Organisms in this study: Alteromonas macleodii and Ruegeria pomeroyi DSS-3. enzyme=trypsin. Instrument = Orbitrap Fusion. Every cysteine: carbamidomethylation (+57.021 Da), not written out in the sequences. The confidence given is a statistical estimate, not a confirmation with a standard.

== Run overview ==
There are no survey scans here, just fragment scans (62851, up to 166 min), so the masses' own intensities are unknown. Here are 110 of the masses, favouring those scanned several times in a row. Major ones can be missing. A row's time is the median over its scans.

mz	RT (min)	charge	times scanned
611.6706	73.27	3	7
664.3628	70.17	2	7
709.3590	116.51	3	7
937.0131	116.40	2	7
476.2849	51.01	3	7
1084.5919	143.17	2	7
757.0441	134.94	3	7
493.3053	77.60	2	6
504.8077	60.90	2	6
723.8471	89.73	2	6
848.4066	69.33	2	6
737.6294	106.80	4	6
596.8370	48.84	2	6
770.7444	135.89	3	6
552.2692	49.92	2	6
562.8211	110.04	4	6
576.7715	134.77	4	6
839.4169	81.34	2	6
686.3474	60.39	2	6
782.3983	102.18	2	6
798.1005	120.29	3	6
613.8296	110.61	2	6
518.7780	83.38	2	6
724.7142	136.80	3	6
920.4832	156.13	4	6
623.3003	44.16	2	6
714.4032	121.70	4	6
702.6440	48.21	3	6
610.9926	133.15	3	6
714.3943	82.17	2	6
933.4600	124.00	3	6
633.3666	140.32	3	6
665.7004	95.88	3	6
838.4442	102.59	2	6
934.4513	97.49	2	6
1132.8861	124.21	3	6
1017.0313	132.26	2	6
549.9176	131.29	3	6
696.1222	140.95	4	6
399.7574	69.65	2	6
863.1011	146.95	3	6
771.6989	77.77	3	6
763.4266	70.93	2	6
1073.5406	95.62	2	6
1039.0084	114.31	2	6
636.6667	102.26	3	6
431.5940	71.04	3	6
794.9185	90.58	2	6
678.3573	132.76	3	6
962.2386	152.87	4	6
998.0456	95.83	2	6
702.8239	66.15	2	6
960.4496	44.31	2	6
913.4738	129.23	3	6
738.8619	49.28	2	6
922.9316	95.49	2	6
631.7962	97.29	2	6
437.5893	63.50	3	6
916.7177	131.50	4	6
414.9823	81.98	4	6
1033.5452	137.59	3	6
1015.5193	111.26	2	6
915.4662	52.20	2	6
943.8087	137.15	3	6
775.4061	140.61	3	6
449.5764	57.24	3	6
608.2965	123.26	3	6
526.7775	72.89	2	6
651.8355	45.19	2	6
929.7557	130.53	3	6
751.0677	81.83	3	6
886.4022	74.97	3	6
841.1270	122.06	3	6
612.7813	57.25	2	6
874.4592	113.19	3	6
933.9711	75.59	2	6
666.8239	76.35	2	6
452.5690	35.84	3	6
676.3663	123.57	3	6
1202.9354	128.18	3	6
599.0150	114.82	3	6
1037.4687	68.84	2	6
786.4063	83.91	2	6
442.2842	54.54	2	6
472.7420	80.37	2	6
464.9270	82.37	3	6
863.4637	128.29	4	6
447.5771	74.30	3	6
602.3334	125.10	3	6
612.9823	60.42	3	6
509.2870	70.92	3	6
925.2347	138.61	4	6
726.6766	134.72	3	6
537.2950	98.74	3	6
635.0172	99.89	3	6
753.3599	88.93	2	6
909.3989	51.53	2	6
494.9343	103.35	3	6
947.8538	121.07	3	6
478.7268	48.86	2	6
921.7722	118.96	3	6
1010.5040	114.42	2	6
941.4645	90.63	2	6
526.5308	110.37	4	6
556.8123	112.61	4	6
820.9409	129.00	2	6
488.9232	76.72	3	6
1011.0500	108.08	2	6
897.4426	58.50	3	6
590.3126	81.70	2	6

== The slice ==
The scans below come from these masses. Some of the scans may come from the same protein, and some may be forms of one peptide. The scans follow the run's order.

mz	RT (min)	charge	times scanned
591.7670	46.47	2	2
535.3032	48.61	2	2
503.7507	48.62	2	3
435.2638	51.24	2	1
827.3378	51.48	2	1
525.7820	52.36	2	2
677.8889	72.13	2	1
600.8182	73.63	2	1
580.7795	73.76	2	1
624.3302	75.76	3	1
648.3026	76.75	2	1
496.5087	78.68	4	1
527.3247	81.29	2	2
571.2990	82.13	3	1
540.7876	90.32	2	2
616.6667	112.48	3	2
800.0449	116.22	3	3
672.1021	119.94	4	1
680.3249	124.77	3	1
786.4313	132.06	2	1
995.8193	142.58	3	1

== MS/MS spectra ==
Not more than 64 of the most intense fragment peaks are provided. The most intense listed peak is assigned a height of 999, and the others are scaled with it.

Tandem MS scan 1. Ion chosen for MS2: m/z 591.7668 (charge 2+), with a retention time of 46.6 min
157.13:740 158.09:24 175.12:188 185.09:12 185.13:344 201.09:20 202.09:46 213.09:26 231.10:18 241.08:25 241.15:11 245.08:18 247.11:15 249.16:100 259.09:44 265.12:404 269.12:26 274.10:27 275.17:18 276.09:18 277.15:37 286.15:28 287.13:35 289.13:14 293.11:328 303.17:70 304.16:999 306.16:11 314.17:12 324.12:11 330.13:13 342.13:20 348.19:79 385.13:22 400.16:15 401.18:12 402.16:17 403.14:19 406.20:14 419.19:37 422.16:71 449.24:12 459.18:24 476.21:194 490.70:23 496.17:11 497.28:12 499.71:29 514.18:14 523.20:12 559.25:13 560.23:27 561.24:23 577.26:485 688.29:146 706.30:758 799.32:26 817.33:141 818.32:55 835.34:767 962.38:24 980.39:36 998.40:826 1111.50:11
First choice: ALYEETGDER
Confidence: 99%
Other contenders: none in contention
Protein: Replication protein, putative (SPOA0303, Q5LKS6)
Fragment matches: y1+ at 175.12; y2+ at 304.16; y3+ at 419.19; y4+ at 476.21; y5+ at 577.26; y5++ at 289.13; y6+ at 706.30; y7+ at 835.34; y8+ at 998.40; y8++ at 499.71; b2+ at 185.13; b3+ at 348.19; y1-NH3+ at 158.09; y2-H2O+ at 286.15; y2-NH3+ at 287.13; y3-H2O+ at 401.18; y3-NH3+ at 402.16; y4-NH3+ at 459.18; y5-H2O+ at 559.25; y5-NH3+ at 560.23; y6-H2O+ at 688.29; y7-H2O+ at 817.33; y7-NH3+ at 818.32; y8-H2O+ at 980.39; y8-H2O++ at 490.70; a2+ at 157.13; int ET-H2O at 213.09; int ET at 231.10; int EE-H2O at 241.08; int DE at 245.08; int LY-CO at 249.16; int EE at 259.09; int YE-CO at 265.12; int TGD at 274.10; int LY at 277.15; int YE at 293.11; int ETGD at 403.14; int LYE at 406.20; int YEE at 422.16; int YEET at 523.20

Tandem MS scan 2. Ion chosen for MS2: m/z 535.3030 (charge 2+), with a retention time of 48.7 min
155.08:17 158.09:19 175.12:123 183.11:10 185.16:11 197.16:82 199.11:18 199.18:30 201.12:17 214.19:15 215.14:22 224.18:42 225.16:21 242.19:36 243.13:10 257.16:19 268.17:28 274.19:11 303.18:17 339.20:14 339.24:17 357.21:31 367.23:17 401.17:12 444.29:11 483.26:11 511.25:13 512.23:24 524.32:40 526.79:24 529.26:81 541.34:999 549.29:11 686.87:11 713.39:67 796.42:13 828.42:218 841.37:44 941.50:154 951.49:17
First choice: KLDGDPGLVR
Confidence: 99%
Other contenders: none in contention
Protein: Replication protein, putative (SPOA0303, Q5LKS6)
Fragment matches: y1+ at 175.12; y2+ at 274.19; y4+ at 444.29; y5+ at 541.34; y7+ at 713.39; y8+ at 828.42; y9+ at 941.50; b2+ at 242.19; b3+ at 357.21; b5+ at 529.26; b8+ at 796.42; y1-NH3+ at 158.09; y2-NH3+ at 257.16; y5-NH3+ at 524.32; b2-H2O+ at 224.18; b2-NH3+ at 225.16; b3-H2O+ at 339.20; b5-H2O+ at 511.25; b5-NH3+ at 512.23; a2+ at 214.19; p-NH3++ at 526.79; int PG at 155.08; int PGL at 268.17; int PGLV at 367.23; int LDGD at 401.17

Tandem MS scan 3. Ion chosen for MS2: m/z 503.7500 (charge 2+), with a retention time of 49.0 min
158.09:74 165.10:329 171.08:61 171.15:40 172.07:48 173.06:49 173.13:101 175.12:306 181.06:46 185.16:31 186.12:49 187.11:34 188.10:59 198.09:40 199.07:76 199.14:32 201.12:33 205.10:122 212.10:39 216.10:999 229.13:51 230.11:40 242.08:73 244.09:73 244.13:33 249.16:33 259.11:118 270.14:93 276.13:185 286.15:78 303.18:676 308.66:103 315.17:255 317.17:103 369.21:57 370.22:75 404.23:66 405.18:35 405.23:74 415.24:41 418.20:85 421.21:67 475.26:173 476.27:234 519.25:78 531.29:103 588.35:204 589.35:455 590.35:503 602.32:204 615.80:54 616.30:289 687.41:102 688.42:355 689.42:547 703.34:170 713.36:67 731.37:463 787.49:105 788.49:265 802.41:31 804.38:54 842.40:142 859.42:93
First choice: FGVSPGATDR
Confidence: 98%
Other contenders: none in contention
Protein: 2-dehydro-3-deoxy-phosphogluconate aldolase (eda-1, Q5LP21)
Fragment matches: y1+ at 175.12; y5+ at 519.25; y6++ at 308.66; y7+ at 703.34; y8+ at 802.41; y9+ at 859.42; b2+ at 205.10; b7+ at 616.30; y1-NH3+ at 158.09; y9-NH3+ at 842.40; y9-H2O++ at 421.21
Further peaks fit a co-eluting peptide: FQEALDQR, 2+, precursor 503.75. Ions: b2+ at 276.13; y2+ at 303.18; b3+ at 405.18; y3+ at 418.20; y4+ at 531.29; y5+ at 602.32; y6+ at 731.37

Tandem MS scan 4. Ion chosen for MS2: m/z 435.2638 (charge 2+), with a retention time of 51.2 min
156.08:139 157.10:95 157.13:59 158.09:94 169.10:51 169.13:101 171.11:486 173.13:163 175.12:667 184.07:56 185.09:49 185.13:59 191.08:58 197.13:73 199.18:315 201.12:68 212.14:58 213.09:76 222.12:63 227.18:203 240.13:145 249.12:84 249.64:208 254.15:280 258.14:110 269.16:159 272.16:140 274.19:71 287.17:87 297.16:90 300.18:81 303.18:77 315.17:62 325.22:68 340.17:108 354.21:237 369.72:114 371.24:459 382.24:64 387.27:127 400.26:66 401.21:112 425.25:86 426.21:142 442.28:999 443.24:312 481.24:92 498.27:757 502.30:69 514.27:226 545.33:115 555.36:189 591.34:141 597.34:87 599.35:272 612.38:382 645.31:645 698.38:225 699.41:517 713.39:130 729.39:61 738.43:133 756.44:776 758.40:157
First choice: LGSGIAPVR
Confidence: 99%
Other contenders: none in contention
Protein: Hydroxydechloroatrazine ethylaminohydrolase, putative (SPO2957, Q5LP91)
Fragment matches: y1+ at 175.12; y2+ at 274.19; y3+ at 371.24; y4+ at 442.28; y5+ at 555.36; y6+ at 612.38; y7+ at 699.41; y8+ at 756.44; b2+ at 171.11; b3+ at 258.14; b4+ at 315.17; y1-NH3+ at 158.09; y3-NH3+ at 354.21; y4-NH3+ at 425.25; y8-H2O+ at 738.43; y8-H2O++ at 369.72; b3-H2O+ at 240.13; b4-H2O+ at 297.16; a4+ at 287.17; int IA-CO at 157.13; int AP at 169.10; int PV-CO at 169.13; int IA at 185.13; int PV at 197.13
Further peaks fit a co-eluting peptide: GVNPDIVR, 2+, precursor 435.25. Ions: b2+ at 157.10; y3+ at 387.27; y4+ at 502.30; y5+ at 599.35; y6+ at 713.39

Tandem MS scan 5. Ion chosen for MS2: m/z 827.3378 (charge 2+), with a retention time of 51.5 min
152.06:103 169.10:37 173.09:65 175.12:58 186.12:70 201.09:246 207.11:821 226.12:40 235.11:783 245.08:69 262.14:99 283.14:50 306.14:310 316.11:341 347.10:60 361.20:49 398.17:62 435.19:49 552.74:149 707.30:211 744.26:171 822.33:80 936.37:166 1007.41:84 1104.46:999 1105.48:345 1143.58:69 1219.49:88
First choice: AYAEDPANDCADVDK
Confidence: 99%
Other contenders: none in contention
Protein: Replication protein, putative (SPOA0303, Q5LKS6)
Fragment matches: y2+ at 262.14; y3+ at 361.20; y6+ at 707.30; y7+ at 822.33; y8+ at 936.37; y9+ at 1007.41; y10+ at 1104.46; y10++ at 552.74; y11+ at 1219.49; b2+ at 235.11; b3+ at 306.14; b4+ at 435.19; a2+ at 207.11; int PA at 169.10; int AE-CO at 173.09; int AE at 201.09; int ED at 245.08; int PAN at 283.14; int AED at 316.11; int DCA at 347.10; int DPAN at 398.17

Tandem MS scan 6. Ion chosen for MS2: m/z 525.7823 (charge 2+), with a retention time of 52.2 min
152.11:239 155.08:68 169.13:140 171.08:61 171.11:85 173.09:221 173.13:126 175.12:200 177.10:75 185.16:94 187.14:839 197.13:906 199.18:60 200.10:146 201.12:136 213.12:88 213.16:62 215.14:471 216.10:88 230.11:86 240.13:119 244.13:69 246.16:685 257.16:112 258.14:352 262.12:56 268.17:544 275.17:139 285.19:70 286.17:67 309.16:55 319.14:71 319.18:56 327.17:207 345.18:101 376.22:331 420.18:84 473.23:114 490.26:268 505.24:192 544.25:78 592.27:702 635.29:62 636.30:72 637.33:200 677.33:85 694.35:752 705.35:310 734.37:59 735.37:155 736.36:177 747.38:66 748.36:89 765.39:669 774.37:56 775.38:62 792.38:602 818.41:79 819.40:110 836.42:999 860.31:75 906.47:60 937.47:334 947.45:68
First choice: LTAAGFNTQK
Confidence: 99%
Other contenders: none in contention
Protein: Peptidoglycan binding domain protein (SPO3488, Q5LMS4)
Fragment matches: y2+ at 275.17; y3+ at 376.22; y4+ at 490.26; y5+ at 637.33; y6+ at 694.35; y7+ at 765.39; y8+ at 836.42; y9+ at 937.47; b2+ at 215.14; y2-H2O+ at 257.16; y2-NH3+ at 258.14; y4-NH3+ at 473.23; y6-NH3+ at 677.33; y7-H2O+ at 747.38; y7-NH3+ at 748.36; y8-H2O+ at 818.41; y8-NH3+ at 819.40; b2-H2O+ at 197.13; b3-H2O+ at 268.17; a2+ at 187.14; int TA-H2O at 155.08; int TA at 173.09; int AAG at 200.10; int NT at 216.10; int TQ at 230.11; int TAA at 244.13; int FN at 262.12; int GFN at 319.14

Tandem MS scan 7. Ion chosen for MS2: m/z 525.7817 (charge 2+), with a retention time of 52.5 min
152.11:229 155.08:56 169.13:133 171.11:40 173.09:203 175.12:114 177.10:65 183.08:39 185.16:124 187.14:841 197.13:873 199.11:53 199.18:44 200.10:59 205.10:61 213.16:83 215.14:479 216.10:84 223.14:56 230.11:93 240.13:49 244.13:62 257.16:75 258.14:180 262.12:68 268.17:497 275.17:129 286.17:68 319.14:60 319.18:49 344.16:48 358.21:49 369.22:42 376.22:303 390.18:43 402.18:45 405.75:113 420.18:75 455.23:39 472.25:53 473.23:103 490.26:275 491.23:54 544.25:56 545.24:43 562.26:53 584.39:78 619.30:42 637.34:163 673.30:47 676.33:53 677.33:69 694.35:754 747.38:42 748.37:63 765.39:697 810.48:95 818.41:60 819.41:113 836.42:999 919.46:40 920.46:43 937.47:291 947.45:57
The same precursor as scan 6 and at about the same time. Shared peaks include scan 6's b2+, y2+, y3+, y4+, y6+, y7+, y8+ and y9+.
First choice: LTAAGFNTQK
Confidence: 99%
Other contenders: none in contention
Protein: Peptidoglycan binding domain protein (SPO3488, Q5LMS4)
Fragment matches: y2+ at 275.17; y3+ at 376.22; y4+ at 490.26; y6+ at 694.35; y7+ at 765.39; y8+ at 836.42; y9+ at 937.47; b2+ at 215.14; b3+ at 286.17; y2-H2O+ at 257.16; y2-NH3+ at 258.14; y3-H2O+ at 358.21; y4-H2O+ at 472.25; y4-NH3+ at 473.23; y6-NH3+ at 677.33; y7-H2O+ at 747.38; y7-NH3+ at 748.37; y8-H2O+ at 818.41; y9-H2O+ at 919.46; b2-H2O+ at 197.13; b3-H2O+ at 268.17; a2+ at 187.14; int TA-H2O at 155.08; int TA at 173.09; int GF-CO at 177.10; int AAG at 200.10; int GF at 205.10; int NT at 216.10; int TQ at 230.11; int TAA at 244.13; int FN at 262.12; int GFN at 319.14; int NTQ at 344.16; int AGFN at 390.18; int FNTQ at 491.23; y9-H2O+ isotope at 920.46

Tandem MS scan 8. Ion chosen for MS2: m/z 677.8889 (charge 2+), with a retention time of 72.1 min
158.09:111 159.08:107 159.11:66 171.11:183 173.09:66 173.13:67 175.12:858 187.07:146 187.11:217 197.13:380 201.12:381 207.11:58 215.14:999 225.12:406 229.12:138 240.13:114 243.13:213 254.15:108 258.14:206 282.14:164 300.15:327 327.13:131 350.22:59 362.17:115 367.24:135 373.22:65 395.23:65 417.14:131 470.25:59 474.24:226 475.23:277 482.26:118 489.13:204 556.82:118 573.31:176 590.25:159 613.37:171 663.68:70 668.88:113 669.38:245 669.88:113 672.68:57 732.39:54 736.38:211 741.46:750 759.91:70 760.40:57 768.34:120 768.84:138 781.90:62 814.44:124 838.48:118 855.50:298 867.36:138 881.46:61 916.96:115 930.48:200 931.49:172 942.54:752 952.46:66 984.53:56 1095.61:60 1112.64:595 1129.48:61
First choice: EIGLSNPIRVEK
Confidence: 99%
Other contenders: none in contention
Protein: Replication protein, putative (SPOA0303, Q5LKS6)
Fragment matches: y6+ at 741.46; y7+ at 855.50; y8+ at 942.54; y10+ at 1112.64; y10++ at 556.82; y11++ at 613.37; b2+ at 243.13; b3+ at 300.15; y2-H2O+ at 258.14; y7-NH3+ at 838.48; y10-NH3+ at 1095.61; b2-H2O+ at 225.12; b3-H2O+ at 282.14; b4-H2O+ at 395.23; b5-H2O+ at 482.26; a2+ at 215.14; p-H2O++ at 668.88; int IG at 171.11; int LS-CO at 173.13; int LS at 201.12; int VE at 229.12

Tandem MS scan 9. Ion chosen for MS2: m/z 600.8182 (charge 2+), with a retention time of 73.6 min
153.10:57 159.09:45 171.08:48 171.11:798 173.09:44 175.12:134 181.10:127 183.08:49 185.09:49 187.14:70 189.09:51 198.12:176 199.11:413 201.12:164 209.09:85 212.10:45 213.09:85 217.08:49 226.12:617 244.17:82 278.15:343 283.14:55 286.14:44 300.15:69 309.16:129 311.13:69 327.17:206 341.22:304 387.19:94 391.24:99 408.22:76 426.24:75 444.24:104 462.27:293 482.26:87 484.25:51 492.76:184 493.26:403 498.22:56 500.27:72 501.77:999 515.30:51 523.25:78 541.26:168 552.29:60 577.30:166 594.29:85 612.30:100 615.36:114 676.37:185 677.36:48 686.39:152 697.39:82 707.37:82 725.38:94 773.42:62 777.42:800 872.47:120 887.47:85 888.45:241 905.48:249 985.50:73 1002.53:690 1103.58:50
First choice: not identified

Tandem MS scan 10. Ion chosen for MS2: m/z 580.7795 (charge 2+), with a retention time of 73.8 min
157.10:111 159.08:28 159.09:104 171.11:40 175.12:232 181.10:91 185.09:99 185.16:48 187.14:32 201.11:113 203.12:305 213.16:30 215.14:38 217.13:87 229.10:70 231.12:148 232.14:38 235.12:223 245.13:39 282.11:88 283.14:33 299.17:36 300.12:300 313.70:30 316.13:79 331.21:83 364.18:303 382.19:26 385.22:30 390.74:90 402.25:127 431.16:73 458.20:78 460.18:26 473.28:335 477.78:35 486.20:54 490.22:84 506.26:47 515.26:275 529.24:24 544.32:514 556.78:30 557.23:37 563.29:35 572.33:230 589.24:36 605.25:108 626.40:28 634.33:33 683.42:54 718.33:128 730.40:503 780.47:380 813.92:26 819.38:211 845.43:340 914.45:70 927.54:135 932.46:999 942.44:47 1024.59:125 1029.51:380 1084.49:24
First choice: MPSDWAAAGVR
Confidence: 99%
Other contenders: none in contention
Protein: Peptidoglycan binding domain protein (SPO3488, Q5LMS4)
Fragment matches: y1+ at 175.12; y3+ at 331.21; y4+ at 402.25; y5+ at 473.28; y6+ at 544.32; y7+ at 730.40; y8+ at 845.43; y9+ at 932.46; y10+ at 1029.51; y10++ at 515.26; b2+ at 229.10; b3+ at 316.13; b4+ at 431.16; y4-NH3+ at 385.22; y9-H2O+ at 914.45; a2+ at 201.11; int GV at 157.10; int PS at 185.09; int PSD-H2O at 282.11; int AAGV at 299.17; int PSD at 300.12; int SDWA at 460.18; int PSDW at 486.20; immonium W at 159.09

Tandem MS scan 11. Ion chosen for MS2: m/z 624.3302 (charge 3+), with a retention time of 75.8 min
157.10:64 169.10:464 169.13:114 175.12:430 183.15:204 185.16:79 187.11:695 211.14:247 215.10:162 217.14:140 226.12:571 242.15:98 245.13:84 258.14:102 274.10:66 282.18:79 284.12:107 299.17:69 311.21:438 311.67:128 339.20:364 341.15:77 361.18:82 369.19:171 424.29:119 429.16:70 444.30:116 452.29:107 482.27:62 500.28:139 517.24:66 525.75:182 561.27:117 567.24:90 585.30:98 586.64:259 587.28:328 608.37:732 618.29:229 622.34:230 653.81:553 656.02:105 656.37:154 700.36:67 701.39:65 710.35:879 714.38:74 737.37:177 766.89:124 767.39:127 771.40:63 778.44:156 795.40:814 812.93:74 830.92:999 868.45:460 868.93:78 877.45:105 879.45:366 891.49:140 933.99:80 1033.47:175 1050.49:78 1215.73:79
First choice: IPAGILANAPTDDQYRR
Confidence: 99%
Other contenders: none in contention
Protein: Replication protein, putative (SPOA0303, Q5LKS6)
Fragment matches: y1+ at 175.12; y4+ at 622.34; y4++ at 311.67; y5+ at 737.37; y5++ at 369.19; y8+ at 1050.49; y8++ at 525.75; y9++ at 561.27; y10++ at 618.29; y11++ at 653.81; y12++ at 710.35; y13++ at 766.89; y14++ at 795.40; y15++ at 830.92; y16++ at 879.45; y16+++ at 586.64; b2+ at 211.14; b3+ at 282.18; b4+ at 339.20; b5+ at 452.29; y8-NH3+ at 1033.47; y8-NH3++ at 517.24; a2+ at 183.15; a4+ at 311.21; a5+ at 424.29; int PA at 169.10; int PAG at 226.12; int AGI at 242.15; int LAN at 299.17; int PTDD at 429.16; y13++ isotope at 767.39
Further peaks fit a co-eluting peptide: IMLNQTNPSPALPEGER, 3+, precursor 622.98. Ions: b2+ at 245.13; y3+ at 361.18; y5+ at 587.28; y6+ at 700.36; y7+ at 771.40; y8+ at 868.45

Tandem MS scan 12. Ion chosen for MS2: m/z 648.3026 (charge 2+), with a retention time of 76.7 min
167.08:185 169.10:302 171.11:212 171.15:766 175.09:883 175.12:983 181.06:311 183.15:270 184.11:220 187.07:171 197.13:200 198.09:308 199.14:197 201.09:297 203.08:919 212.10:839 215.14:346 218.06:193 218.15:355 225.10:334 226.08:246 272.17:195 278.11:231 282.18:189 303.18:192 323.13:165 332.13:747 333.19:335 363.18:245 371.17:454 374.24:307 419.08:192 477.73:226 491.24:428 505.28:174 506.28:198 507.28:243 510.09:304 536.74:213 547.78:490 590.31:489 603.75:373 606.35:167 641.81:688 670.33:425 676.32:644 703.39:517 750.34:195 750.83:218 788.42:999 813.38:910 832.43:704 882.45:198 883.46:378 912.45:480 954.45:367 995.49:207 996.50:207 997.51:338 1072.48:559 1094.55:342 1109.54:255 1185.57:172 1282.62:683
First choice: ADGGYELVQGMR
Confidence: 99%
Other contenders: none in contention
Protein: Replication protein, putative (SPOA0303, Q5LKS6)
Fragment matches: y1+ at 175.12; y3+ at 363.18; y4+ at 491.24; y5+ at 590.31; y6+ at 703.39; y7+ at 832.43; y8+ at 995.49; y10+ at 1109.54; b2+ at 187.07; b3-H2O+ at 226.08; y8+ isotope at 996.50

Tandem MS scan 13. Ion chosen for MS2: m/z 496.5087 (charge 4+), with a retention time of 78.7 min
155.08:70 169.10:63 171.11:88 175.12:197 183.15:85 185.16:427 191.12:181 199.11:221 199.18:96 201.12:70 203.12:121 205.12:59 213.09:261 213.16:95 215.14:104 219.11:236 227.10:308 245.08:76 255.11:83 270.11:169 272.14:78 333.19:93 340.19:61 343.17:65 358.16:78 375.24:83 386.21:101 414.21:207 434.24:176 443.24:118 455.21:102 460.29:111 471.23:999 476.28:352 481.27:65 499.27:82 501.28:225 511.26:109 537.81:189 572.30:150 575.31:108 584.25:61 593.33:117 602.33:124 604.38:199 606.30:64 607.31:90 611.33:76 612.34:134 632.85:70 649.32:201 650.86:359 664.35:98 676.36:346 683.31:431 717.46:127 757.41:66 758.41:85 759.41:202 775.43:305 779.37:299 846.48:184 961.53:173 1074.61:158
First choice: DRAAGPDPELDELKTSIR
Confidence: 99%
Other contenders: none in contention
Protein: Replication protein, putative (SPOA0303, Q5LKS6)
Fragment matches: y1+ at 175.12; y3+ at 375.24; y4+ at 476.28; y5+ at 604.38; y6+ at 717.46; y8+ at 961.53; y8++ at 481.27; y9+ at 1074.61; y9++ at 537.81; y10++ at 602.33; y11++ at 650.86; y11+++ at 434.24; b2+ at 272.14; b3+ at 343.17; b4+ at 414.21; b5+ at 471.23; b7+ at 683.31; y10-H2O++ at 593.33; b2-NH3+ at 255.11; a4+ at 386.21; a5+ at 443.24; int GP at 155.08; int PE-CO at 199.11; int SI at 201.12; int PD at 213.09; int PE at 227.10; int DE at 245.08; int GPD at 270.11; int PEL at 340.19; int ELD at 358.16; int DPEL at 455.21
Further peaks fit a co-eluting peptide: FAVTDLATR, 2+, precursor 497.27. Ions: b2+ at 219.11; y4+ at 460.29; y5+ at 575.31; y6+ at 676.36; y7+ at 775.43

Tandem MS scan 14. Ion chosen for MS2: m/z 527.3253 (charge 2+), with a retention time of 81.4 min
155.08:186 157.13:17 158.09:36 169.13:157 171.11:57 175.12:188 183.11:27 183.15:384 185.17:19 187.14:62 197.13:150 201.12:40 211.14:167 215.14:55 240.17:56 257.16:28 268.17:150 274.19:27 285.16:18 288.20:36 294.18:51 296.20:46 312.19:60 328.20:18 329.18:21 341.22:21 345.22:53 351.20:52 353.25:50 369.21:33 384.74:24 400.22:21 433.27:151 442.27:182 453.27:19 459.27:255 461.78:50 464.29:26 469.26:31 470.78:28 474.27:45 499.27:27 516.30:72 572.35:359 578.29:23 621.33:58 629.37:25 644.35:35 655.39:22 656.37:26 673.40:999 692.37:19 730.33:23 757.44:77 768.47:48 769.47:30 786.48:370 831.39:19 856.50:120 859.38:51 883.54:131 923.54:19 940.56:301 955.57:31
First choice: IGPLTINAVR
Confidence: 99%
Other contenders: none in contention
Protein: Peptidoglycan binding domain protein (SPO3488, Q5LMS4)
Fragment matches: y1+ at 175.12; y2+ at 274.19; y3+ at 345.22; y4+ at 459.27; y5+ at 572.35; y6+ at 673.40; y7+ at 786.48; y8+ at 883.54; y8++ at 442.27; y9+ at 940.56; y9++ at 470.78; b2+ at 171.11; b3+ at 268.17; y1-NH3+ at 158.09; y2-NH3+ at 257.16; y3-NH3+ at 328.20; y6-NH3+ at 656.37; y7-H2O+ at 768.47; y7-H2O++ at 384.74; y8-H2O++ at 433.27; y9-H2O++ at 461.78; b5-H2O+ at 464.29; a3+ at 240.17; int GP at 155.08; int PL-CO at 183.15; int LT-CO at 187.14; int LT-H2O at 197.13; int PL at 211.14; int LT at 215.14; int NAV at 285.16; int PLT-H2O at 294.18; int PLT at 312.19; int TIN at 329.18; int GPLT at 369.21; int TINA at 400.22
Further peaks fit a co-eluting peptide: IRDSEEEVFGELR, 3+, precursor 526.93. Ions: y2+ at 288.20; y4+ at 474.27; y5+ at 621.33; b6+ at 730.33; b7+ at 859.38

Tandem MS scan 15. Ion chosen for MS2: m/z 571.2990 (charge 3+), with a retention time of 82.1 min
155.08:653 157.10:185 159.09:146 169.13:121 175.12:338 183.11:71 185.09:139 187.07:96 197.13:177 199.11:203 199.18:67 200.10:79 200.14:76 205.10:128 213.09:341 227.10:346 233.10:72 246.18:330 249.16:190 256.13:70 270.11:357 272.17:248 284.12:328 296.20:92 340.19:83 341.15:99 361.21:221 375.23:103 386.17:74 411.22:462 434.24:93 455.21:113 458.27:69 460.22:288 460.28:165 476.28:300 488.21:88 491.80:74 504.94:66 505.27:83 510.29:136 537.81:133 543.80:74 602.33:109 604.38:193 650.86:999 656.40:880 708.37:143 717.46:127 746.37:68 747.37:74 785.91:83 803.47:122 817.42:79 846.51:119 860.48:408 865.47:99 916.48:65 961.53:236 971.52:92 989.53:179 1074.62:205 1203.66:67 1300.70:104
Compared with scan 13, the neutral mass is about 271.13 Da lighter. Recurring here: that scan's y4+, y5+, y6+, y8+, y9+, y9++, y10++ and y11++. Shifted by that mass: scan 13's b5+ to 200.10 (b3+ here).
First choice: AAGPDPELDELKTSIR
Confidence: 99%
Other contenders: none in contention
Protein: Replication protein, putative (SPOA0303, Q5LKS6)
Fragment matches: y1+ at 175.12; y3+ at 375.23; y4+ at 476.28; y5+ at 604.38; y6+ at 717.46; y7+ at 846.51; y8+ at 961.53; y9+ at 1074.62; y9++ at 537.81; y10+ at 1203.66; y10++ at 602.33; y11+ at 1300.70; y11++ at 650.86; y12++ at 708.37; y13+++ at 504.94; b3+ at 200.10; y4-H2O+ at 458.27; int GPD at 270.11; int PEL at 340.19; int AGPD at 341.15; int DPEL at 455.21; y13+++ isotope at 505.27

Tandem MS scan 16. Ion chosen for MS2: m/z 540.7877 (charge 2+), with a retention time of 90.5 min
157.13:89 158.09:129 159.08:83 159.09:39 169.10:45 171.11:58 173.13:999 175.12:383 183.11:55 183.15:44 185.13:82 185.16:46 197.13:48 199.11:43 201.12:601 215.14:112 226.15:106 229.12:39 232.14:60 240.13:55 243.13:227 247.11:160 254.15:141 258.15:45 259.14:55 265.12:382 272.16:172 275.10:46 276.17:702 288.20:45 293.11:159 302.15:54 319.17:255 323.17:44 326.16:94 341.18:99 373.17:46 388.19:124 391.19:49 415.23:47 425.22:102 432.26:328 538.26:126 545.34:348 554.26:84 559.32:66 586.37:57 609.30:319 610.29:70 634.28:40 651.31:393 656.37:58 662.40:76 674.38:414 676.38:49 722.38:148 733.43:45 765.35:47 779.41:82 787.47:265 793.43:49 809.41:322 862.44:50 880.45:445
First choice: SLASLAFDTR
Confidence: 99%
Other contenders: none in contention
Protein: Peptidoglycan binding domain protein (SPO3488, Q5LMS4)
Fragment matches: y1+ at 175.12; y2+ at 276.17; y3+ at 391.19; y4+ at 538.26; y5+ at 609.30; y6+ at 722.38; y7+ at 809.41; y8+ at 880.45; b2+ at 201.12; b3+ at 272.16; y1-NH3+ at 158.09; y2-NH3+ at 259.14; y8-H2O+ at 862.44; b2-H2O+ at 183.11; b3-H2O+ at 254.15; b4-H2O+ at 341.18; a2+ at 173.13; int LA-CO at 157.13; int AS at 159.08; int LA at 185.13

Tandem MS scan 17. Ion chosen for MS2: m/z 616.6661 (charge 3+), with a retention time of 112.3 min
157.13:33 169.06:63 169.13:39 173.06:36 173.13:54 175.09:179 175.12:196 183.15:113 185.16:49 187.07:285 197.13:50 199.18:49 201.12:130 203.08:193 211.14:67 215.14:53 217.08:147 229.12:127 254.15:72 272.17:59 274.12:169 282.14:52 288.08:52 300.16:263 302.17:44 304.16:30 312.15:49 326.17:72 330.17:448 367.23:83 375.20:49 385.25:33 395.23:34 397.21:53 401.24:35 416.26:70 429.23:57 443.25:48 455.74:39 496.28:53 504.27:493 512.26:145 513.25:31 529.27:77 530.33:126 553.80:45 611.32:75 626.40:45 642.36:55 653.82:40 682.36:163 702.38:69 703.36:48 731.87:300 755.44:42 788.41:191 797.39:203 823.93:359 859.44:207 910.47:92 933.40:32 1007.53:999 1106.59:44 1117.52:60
First choice: EGLITDLVPLDAVHAER
Confidence: 99%
Other contenders: none in contention
Protein: Replication protein, putative (SPOA0303, Q5LKS6)
Fragment matches: y1+ at 175.12; y2+ at 304.16; y3+ at 375.20; y4+ at 512.26; y5+ at 611.32; y6+ at 682.36; y7+ at 797.39; y8+ at 910.47; y8++ at 455.74; y9+ at 1007.53; y9++ at 504.27; y10+ at 1106.59; y10++ at 553.80; b2+ at 187.07; b3+ at 300.16; b2-H2O+ at 169.06; b3-H2O+ at 282.14; b4-H2O+ at 395.23; b5-H2O+ at 496.28; int VP-CO at 169.13; int PL-CO at 183.15; int VP at 197.13; int DL-CO at 201.12; int PL at 211.14; int IT at 215.14; int TD at 217.08; int DL at 229.12; int ITD-H2O at 312.15; int PLD at 326.17; int ITD at 330.17; int GLIT at 385.25; int PLDA at 397.21; int TDLV at 429.23; int LITD at 443.25

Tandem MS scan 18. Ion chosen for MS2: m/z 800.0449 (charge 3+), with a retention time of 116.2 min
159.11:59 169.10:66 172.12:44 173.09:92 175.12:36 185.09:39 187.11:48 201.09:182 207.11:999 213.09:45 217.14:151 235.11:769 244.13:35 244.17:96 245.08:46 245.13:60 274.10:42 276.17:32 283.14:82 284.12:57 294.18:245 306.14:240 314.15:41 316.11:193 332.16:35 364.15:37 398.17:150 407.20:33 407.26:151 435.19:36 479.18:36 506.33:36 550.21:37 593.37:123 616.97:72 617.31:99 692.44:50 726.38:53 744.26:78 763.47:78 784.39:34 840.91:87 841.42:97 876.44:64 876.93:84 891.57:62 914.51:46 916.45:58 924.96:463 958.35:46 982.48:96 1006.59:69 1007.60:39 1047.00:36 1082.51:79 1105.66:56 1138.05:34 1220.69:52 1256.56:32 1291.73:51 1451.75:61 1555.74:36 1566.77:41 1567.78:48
Against scan 5, this peptide measures about 744.45 Da heavier. The peaks in common include scan 5's b2+, b3+ and b4+. Shifted by that mass, divided by the ion's charge: scan 5's y2+ to 1006.59 (y9+ here), y3+ to 1105.66 (y10+ here), y6+ to 1451.75 (y13+ here), y7+ to 1566.77 (y14+ here), y10++ to 924.96 (y17++ here).
First choice: AYAEDPANDCADVDKAVSVLFK
Confidence: 99%
Other contenders: none in contention
Protein: Replication protein, putative (SPOA0303, Q5LKS6)
Fragment matches: y2+ at 294.18; y3+ at 407.26; y4+ at 506.33; y5+ at 593.37; y6+ at 692.44; y7+ at 763.47; y8+ at 891.57; y9+ at 1006.59; y10+ at 1105.66; y11+ at 1220.69; y12+ at 1291.73; y13+ at 1451.75; y13++ at 726.38; y14+ at 1566.77; y15++ at 840.91; y16++ at 876.44; y17++ at 924.96; y18++ at 982.48; y19++ at 1047.00; y20++ at 1082.51; b2+ at 235.11; b3+ at 306.14; b4+ at 435.19; b5+ at 550.21; y2-H2O+ at 276.17; y17-NH3++ at 916.45; a2+ at 207.11; int VS-CO at 159.11; int PA at 169.10; int AE-CO at 173.09; int DP-CO at 185.09; int VS at 187.11; int AE at 201.09; int DP at 213.09; int DK at 244.13; int ED at 245.08; int PAN at 283.14; int DPA at 284.12; int AED at 316.11; int YAE at 364.15; int DPAN at 398.17; int YAED at 479.18; y15++ isotope at 841.42; y14+ isotope at 1567.78

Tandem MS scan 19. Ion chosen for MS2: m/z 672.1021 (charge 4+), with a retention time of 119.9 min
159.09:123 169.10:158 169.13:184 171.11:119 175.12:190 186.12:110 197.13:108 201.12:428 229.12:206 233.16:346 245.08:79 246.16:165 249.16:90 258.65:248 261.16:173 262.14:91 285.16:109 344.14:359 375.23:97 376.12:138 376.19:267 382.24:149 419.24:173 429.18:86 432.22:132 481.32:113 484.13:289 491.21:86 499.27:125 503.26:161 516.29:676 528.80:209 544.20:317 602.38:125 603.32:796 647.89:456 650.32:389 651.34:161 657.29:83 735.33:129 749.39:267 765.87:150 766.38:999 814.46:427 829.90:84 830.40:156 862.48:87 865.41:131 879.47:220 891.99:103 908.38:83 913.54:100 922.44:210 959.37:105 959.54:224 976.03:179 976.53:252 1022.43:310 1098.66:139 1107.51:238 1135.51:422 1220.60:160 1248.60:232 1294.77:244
First choice: IFDIDMPAMEDIPVGKVPDKVLDK
Confidence: 90%
Other contenders: none in contention
Protein: Replication protein, putative (SPOA0303, Q5LKS6)
Fragment matches: y2+ at 262.14; y3+ at 375.23; y5+ at 602.38; y7+ at 814.46; y8+ at 913.54; y10+ at 1098.66; y12+ at 1294.77; y12++ at 647.89; y16++ at 891.99; y18++ at 976.03; b2+ at 261.16; b3+ at 376.19; b6+ at 735.33; a2+ at 233.16; int DID at 344.14; int MED at 376.12; int PVGK at 382.24; int PAME at 429.18; int PVGKV at 481.32; int FDID at 491.21; int PAMED at 544.20; int PAMEDI at 657.29; y18++ isotope at 976.53

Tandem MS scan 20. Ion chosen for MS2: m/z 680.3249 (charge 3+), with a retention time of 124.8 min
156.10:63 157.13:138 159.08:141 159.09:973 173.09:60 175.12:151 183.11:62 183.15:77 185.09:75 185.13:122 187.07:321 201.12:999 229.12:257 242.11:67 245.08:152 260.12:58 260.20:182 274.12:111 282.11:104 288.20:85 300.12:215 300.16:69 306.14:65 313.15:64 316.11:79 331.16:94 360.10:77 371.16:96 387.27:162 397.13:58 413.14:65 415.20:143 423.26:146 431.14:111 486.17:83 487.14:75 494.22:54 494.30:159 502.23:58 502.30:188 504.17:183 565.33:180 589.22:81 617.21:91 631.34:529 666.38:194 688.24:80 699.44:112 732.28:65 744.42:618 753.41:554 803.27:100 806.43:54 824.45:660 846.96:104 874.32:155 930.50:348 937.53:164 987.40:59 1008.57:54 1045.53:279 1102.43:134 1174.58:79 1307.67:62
First choice: DIWSDDPSDALASTAAYLK
Confidence: 99%
Other contenders: none in contention
Protein: Peptidoglycan binding domain protein (SPO3488, Q5LMS4)
Fragment matches: y2+ at 260.20; y3+ at 423.26; y4+ at 494.30; y5+ at 565.33; y6+ at 666.38; y7+ at 753.41; y8+ at 824.45; y9+ at 937.53; y10+ at 1008.57; y13+ at 1307.67; b2+ at 229.12; b3+ at 415.20; b4+ at 502.23; b6+ at 732.28; b10+ at 1102.43; y8-H2O+ at 806.43; a2+ at 201.12; int AL-CO at 157.13; int AS at 159.08; int TA at 173.09; int PS at 185.09; int AL at 185.13; int AST-H2O at 242.11; int AST at 260.12; int WS at 274.12; int DPS-H2O at 282.11; int DPS at 300.12; int DAL at 300.16; int AAY at 306.14; int ASTA at 331.16; int PSDA at 371.16; int WSDD at 504.17; immonium W at 159.09
Further peaks fit a co-eluting peptide: ADEDWLEDVLR, 2+, precursor 680.82. Ions: y1+ at 175.12; b2+ at 187.07; y2+ at 288.20; b3+ at 316.11; y3+ at 387.27; b4+ at 431.14; y4+ at 502.30; y5+ at 631.34; y6+ at 744.42; y7+ at 930.50; y8+ at 1045.53; y9+ at 1174.58

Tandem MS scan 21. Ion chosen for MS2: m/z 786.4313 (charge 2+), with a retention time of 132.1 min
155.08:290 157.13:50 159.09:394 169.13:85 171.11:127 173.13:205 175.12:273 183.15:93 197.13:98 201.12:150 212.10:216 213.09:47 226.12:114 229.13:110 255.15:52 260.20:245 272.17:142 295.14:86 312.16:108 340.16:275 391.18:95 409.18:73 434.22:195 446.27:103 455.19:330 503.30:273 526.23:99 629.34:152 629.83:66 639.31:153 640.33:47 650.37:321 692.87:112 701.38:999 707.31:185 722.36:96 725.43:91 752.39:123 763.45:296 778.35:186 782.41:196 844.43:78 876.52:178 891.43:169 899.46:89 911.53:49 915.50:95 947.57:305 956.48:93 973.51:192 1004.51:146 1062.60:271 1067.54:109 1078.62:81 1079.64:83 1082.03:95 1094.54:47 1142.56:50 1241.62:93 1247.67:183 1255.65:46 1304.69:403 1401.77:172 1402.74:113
First choice: AVPGGQDALLFGWLK
Confidence: 99%
Other contenders: none in contention
Protein: Hydroxydechloroatrazine ethylaminohydrolase, putative (SPO2957, Q5LP91)
Fragment matches: y2+ at 260.20; y3+ at 446.27; y4+ at 503.30; y5+ at 650.37; y6+ at 763.45; y7+ at 876.52; y8+ at 947.57; y9+ at 1062.60; y11+ at 1247.67; y12+ at 1304.69; y13++ at 701.38; b2+ at 171.11; y13-NH3++ at 692.87; int PG at 155.08; int VP-CO at 169.13; int VP at 197.13; int PGG at 212.10; int PGGQ at 340.16; int FGW at 391.18; int PGGQD at 455.19; immonium W at 159.09

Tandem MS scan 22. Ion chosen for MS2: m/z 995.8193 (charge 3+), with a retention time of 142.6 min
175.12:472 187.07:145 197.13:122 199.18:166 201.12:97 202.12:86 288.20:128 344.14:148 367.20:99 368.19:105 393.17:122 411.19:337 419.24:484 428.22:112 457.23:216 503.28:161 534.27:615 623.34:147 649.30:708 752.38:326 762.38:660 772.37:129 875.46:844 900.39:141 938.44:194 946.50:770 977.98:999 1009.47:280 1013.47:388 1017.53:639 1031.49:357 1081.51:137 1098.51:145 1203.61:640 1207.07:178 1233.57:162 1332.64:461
First choice: GAMSIGESAGGLPPDTLVEGEAAILDDMIR
Confidence: 90%
Other contenders: none in contention
Protein: Hydroxydechloroatrazine ethylaminohydrolase, putative (SPO2957, Q5LP91)
Fragment matches: y1+ at 175.12; y2+ at 288.20; y3+ at 419.24; y4+ at 534.27; y5+ at 649.30; y6+ at 762.38; y7+ at 875.46; y8+ at 946.50; y9+ at 1017.53; y11+ at 1203.61; y12+ at 1332.64; y18++ at 977.98; b12+ at 1031.49; b11-H2O+ at 900.39; b12-H2O+ at 1013.47; int GE at 187.07; int SI at 201.12; int LDD at 344.14; int PPDT at 411.19; int ILDD at 457.23; int PPDTLV at 623.34

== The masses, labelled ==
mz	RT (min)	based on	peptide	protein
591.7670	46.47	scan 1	ALYEETGDER	Replication protein, putative (Q5LKS6)
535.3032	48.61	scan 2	KLDGDPGLVR	Replication protein, putative (Q5LKS6)
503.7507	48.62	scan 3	FGVSPGATDR	eda-1
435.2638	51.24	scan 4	LGSGIAPVR	Hydroxydechloroatrazine ethylaminohydrolase, putative (Q5LP91)
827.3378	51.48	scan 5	AYAEDPANDCADVDK	Replication protein, putative (Q5LKS6)
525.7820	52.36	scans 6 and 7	LTAAGFNTQK	Peptidoglycan binding domain protein (Q5LMS4)
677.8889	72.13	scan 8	EIGLSNPIRVEK	Replication protein, putative (Q5LKS6)
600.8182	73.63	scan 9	unknown	-
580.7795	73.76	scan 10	MPSDWAAAGVR	Peptidoglycan binding domain protein (Q5LMS4)
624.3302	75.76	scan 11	IPAGILANAPTDDQYRR	Replication protein, putative (Q5LKS6)
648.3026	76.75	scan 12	ADGGYELVQGMR	Replication protein, putative (Q5LKS6)
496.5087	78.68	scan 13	DRAAGPDPELDELKTSIR	Replication protein, putative (Q5LKS6)
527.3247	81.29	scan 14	IGPLTINAVR	Peptidoglycan binding domain protein (Q5LMS4)
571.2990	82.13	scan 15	AAGPDPELDELKTSIR	Replication protein, putative (Q5LKS6)
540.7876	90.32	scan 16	SLASLAFDTR	Peptidoglycan binding domain protein (Q5LMS4)
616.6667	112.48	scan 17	EGLITDLVPLDAVHAER	Replication protein, putative (Q5LKS6)
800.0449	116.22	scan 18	AYAEDPANDCADVDKAVSVLFK	Replication protein, putative (Q5LKS6)
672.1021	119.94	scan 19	IFDIDMPAMEDIPVGKVPDKVLDK	Replication protein, putative (Q5LKS6)
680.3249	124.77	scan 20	DIWSDDPSDALASTAAYLK	Peptidoglycan binding domain protein (Q5LMS4)
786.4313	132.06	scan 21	AVPGGQDALLFGWLK	Hydroxydechloroatrazine ethylaminohydrolase, putative (Q5LP91)
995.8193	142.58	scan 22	GAMSIGESAGGLPPDTLVEGEAAILDDMIR	Hydroxydechloroatrazine ethylaminohydrolase, putative (Q5LP91)

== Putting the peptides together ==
- Scans 1, 2, 5, 8, 11, 12, 13, 15, 17, 18 and 19: 11 peptides of Replication protein, putative (SPOA0303, Q5LKS6). These scans cover residues 7-30, 74-90, 94-123, 125-136, 143-152, 156-172, 194-215 and 256-265 of its 365 residues.
- Scans 4, 21 and 22: 3 peptides of Hydroxydechloroatrazine ethylaminohydrolase, putative (SPO2957, Q5LP91). These scans cover residues 73-87, 152-181 and 295-303 of its 444 residues.
- Scans 6, 7, 10, 14, 16 and 20: 5 peptides of Peptidoglycan binding domain protein (SPO3488, Q5LMS4). These scans cover residues 163-172, 230-248, 280-290, 374-383 and 388-397 of its 423 residues.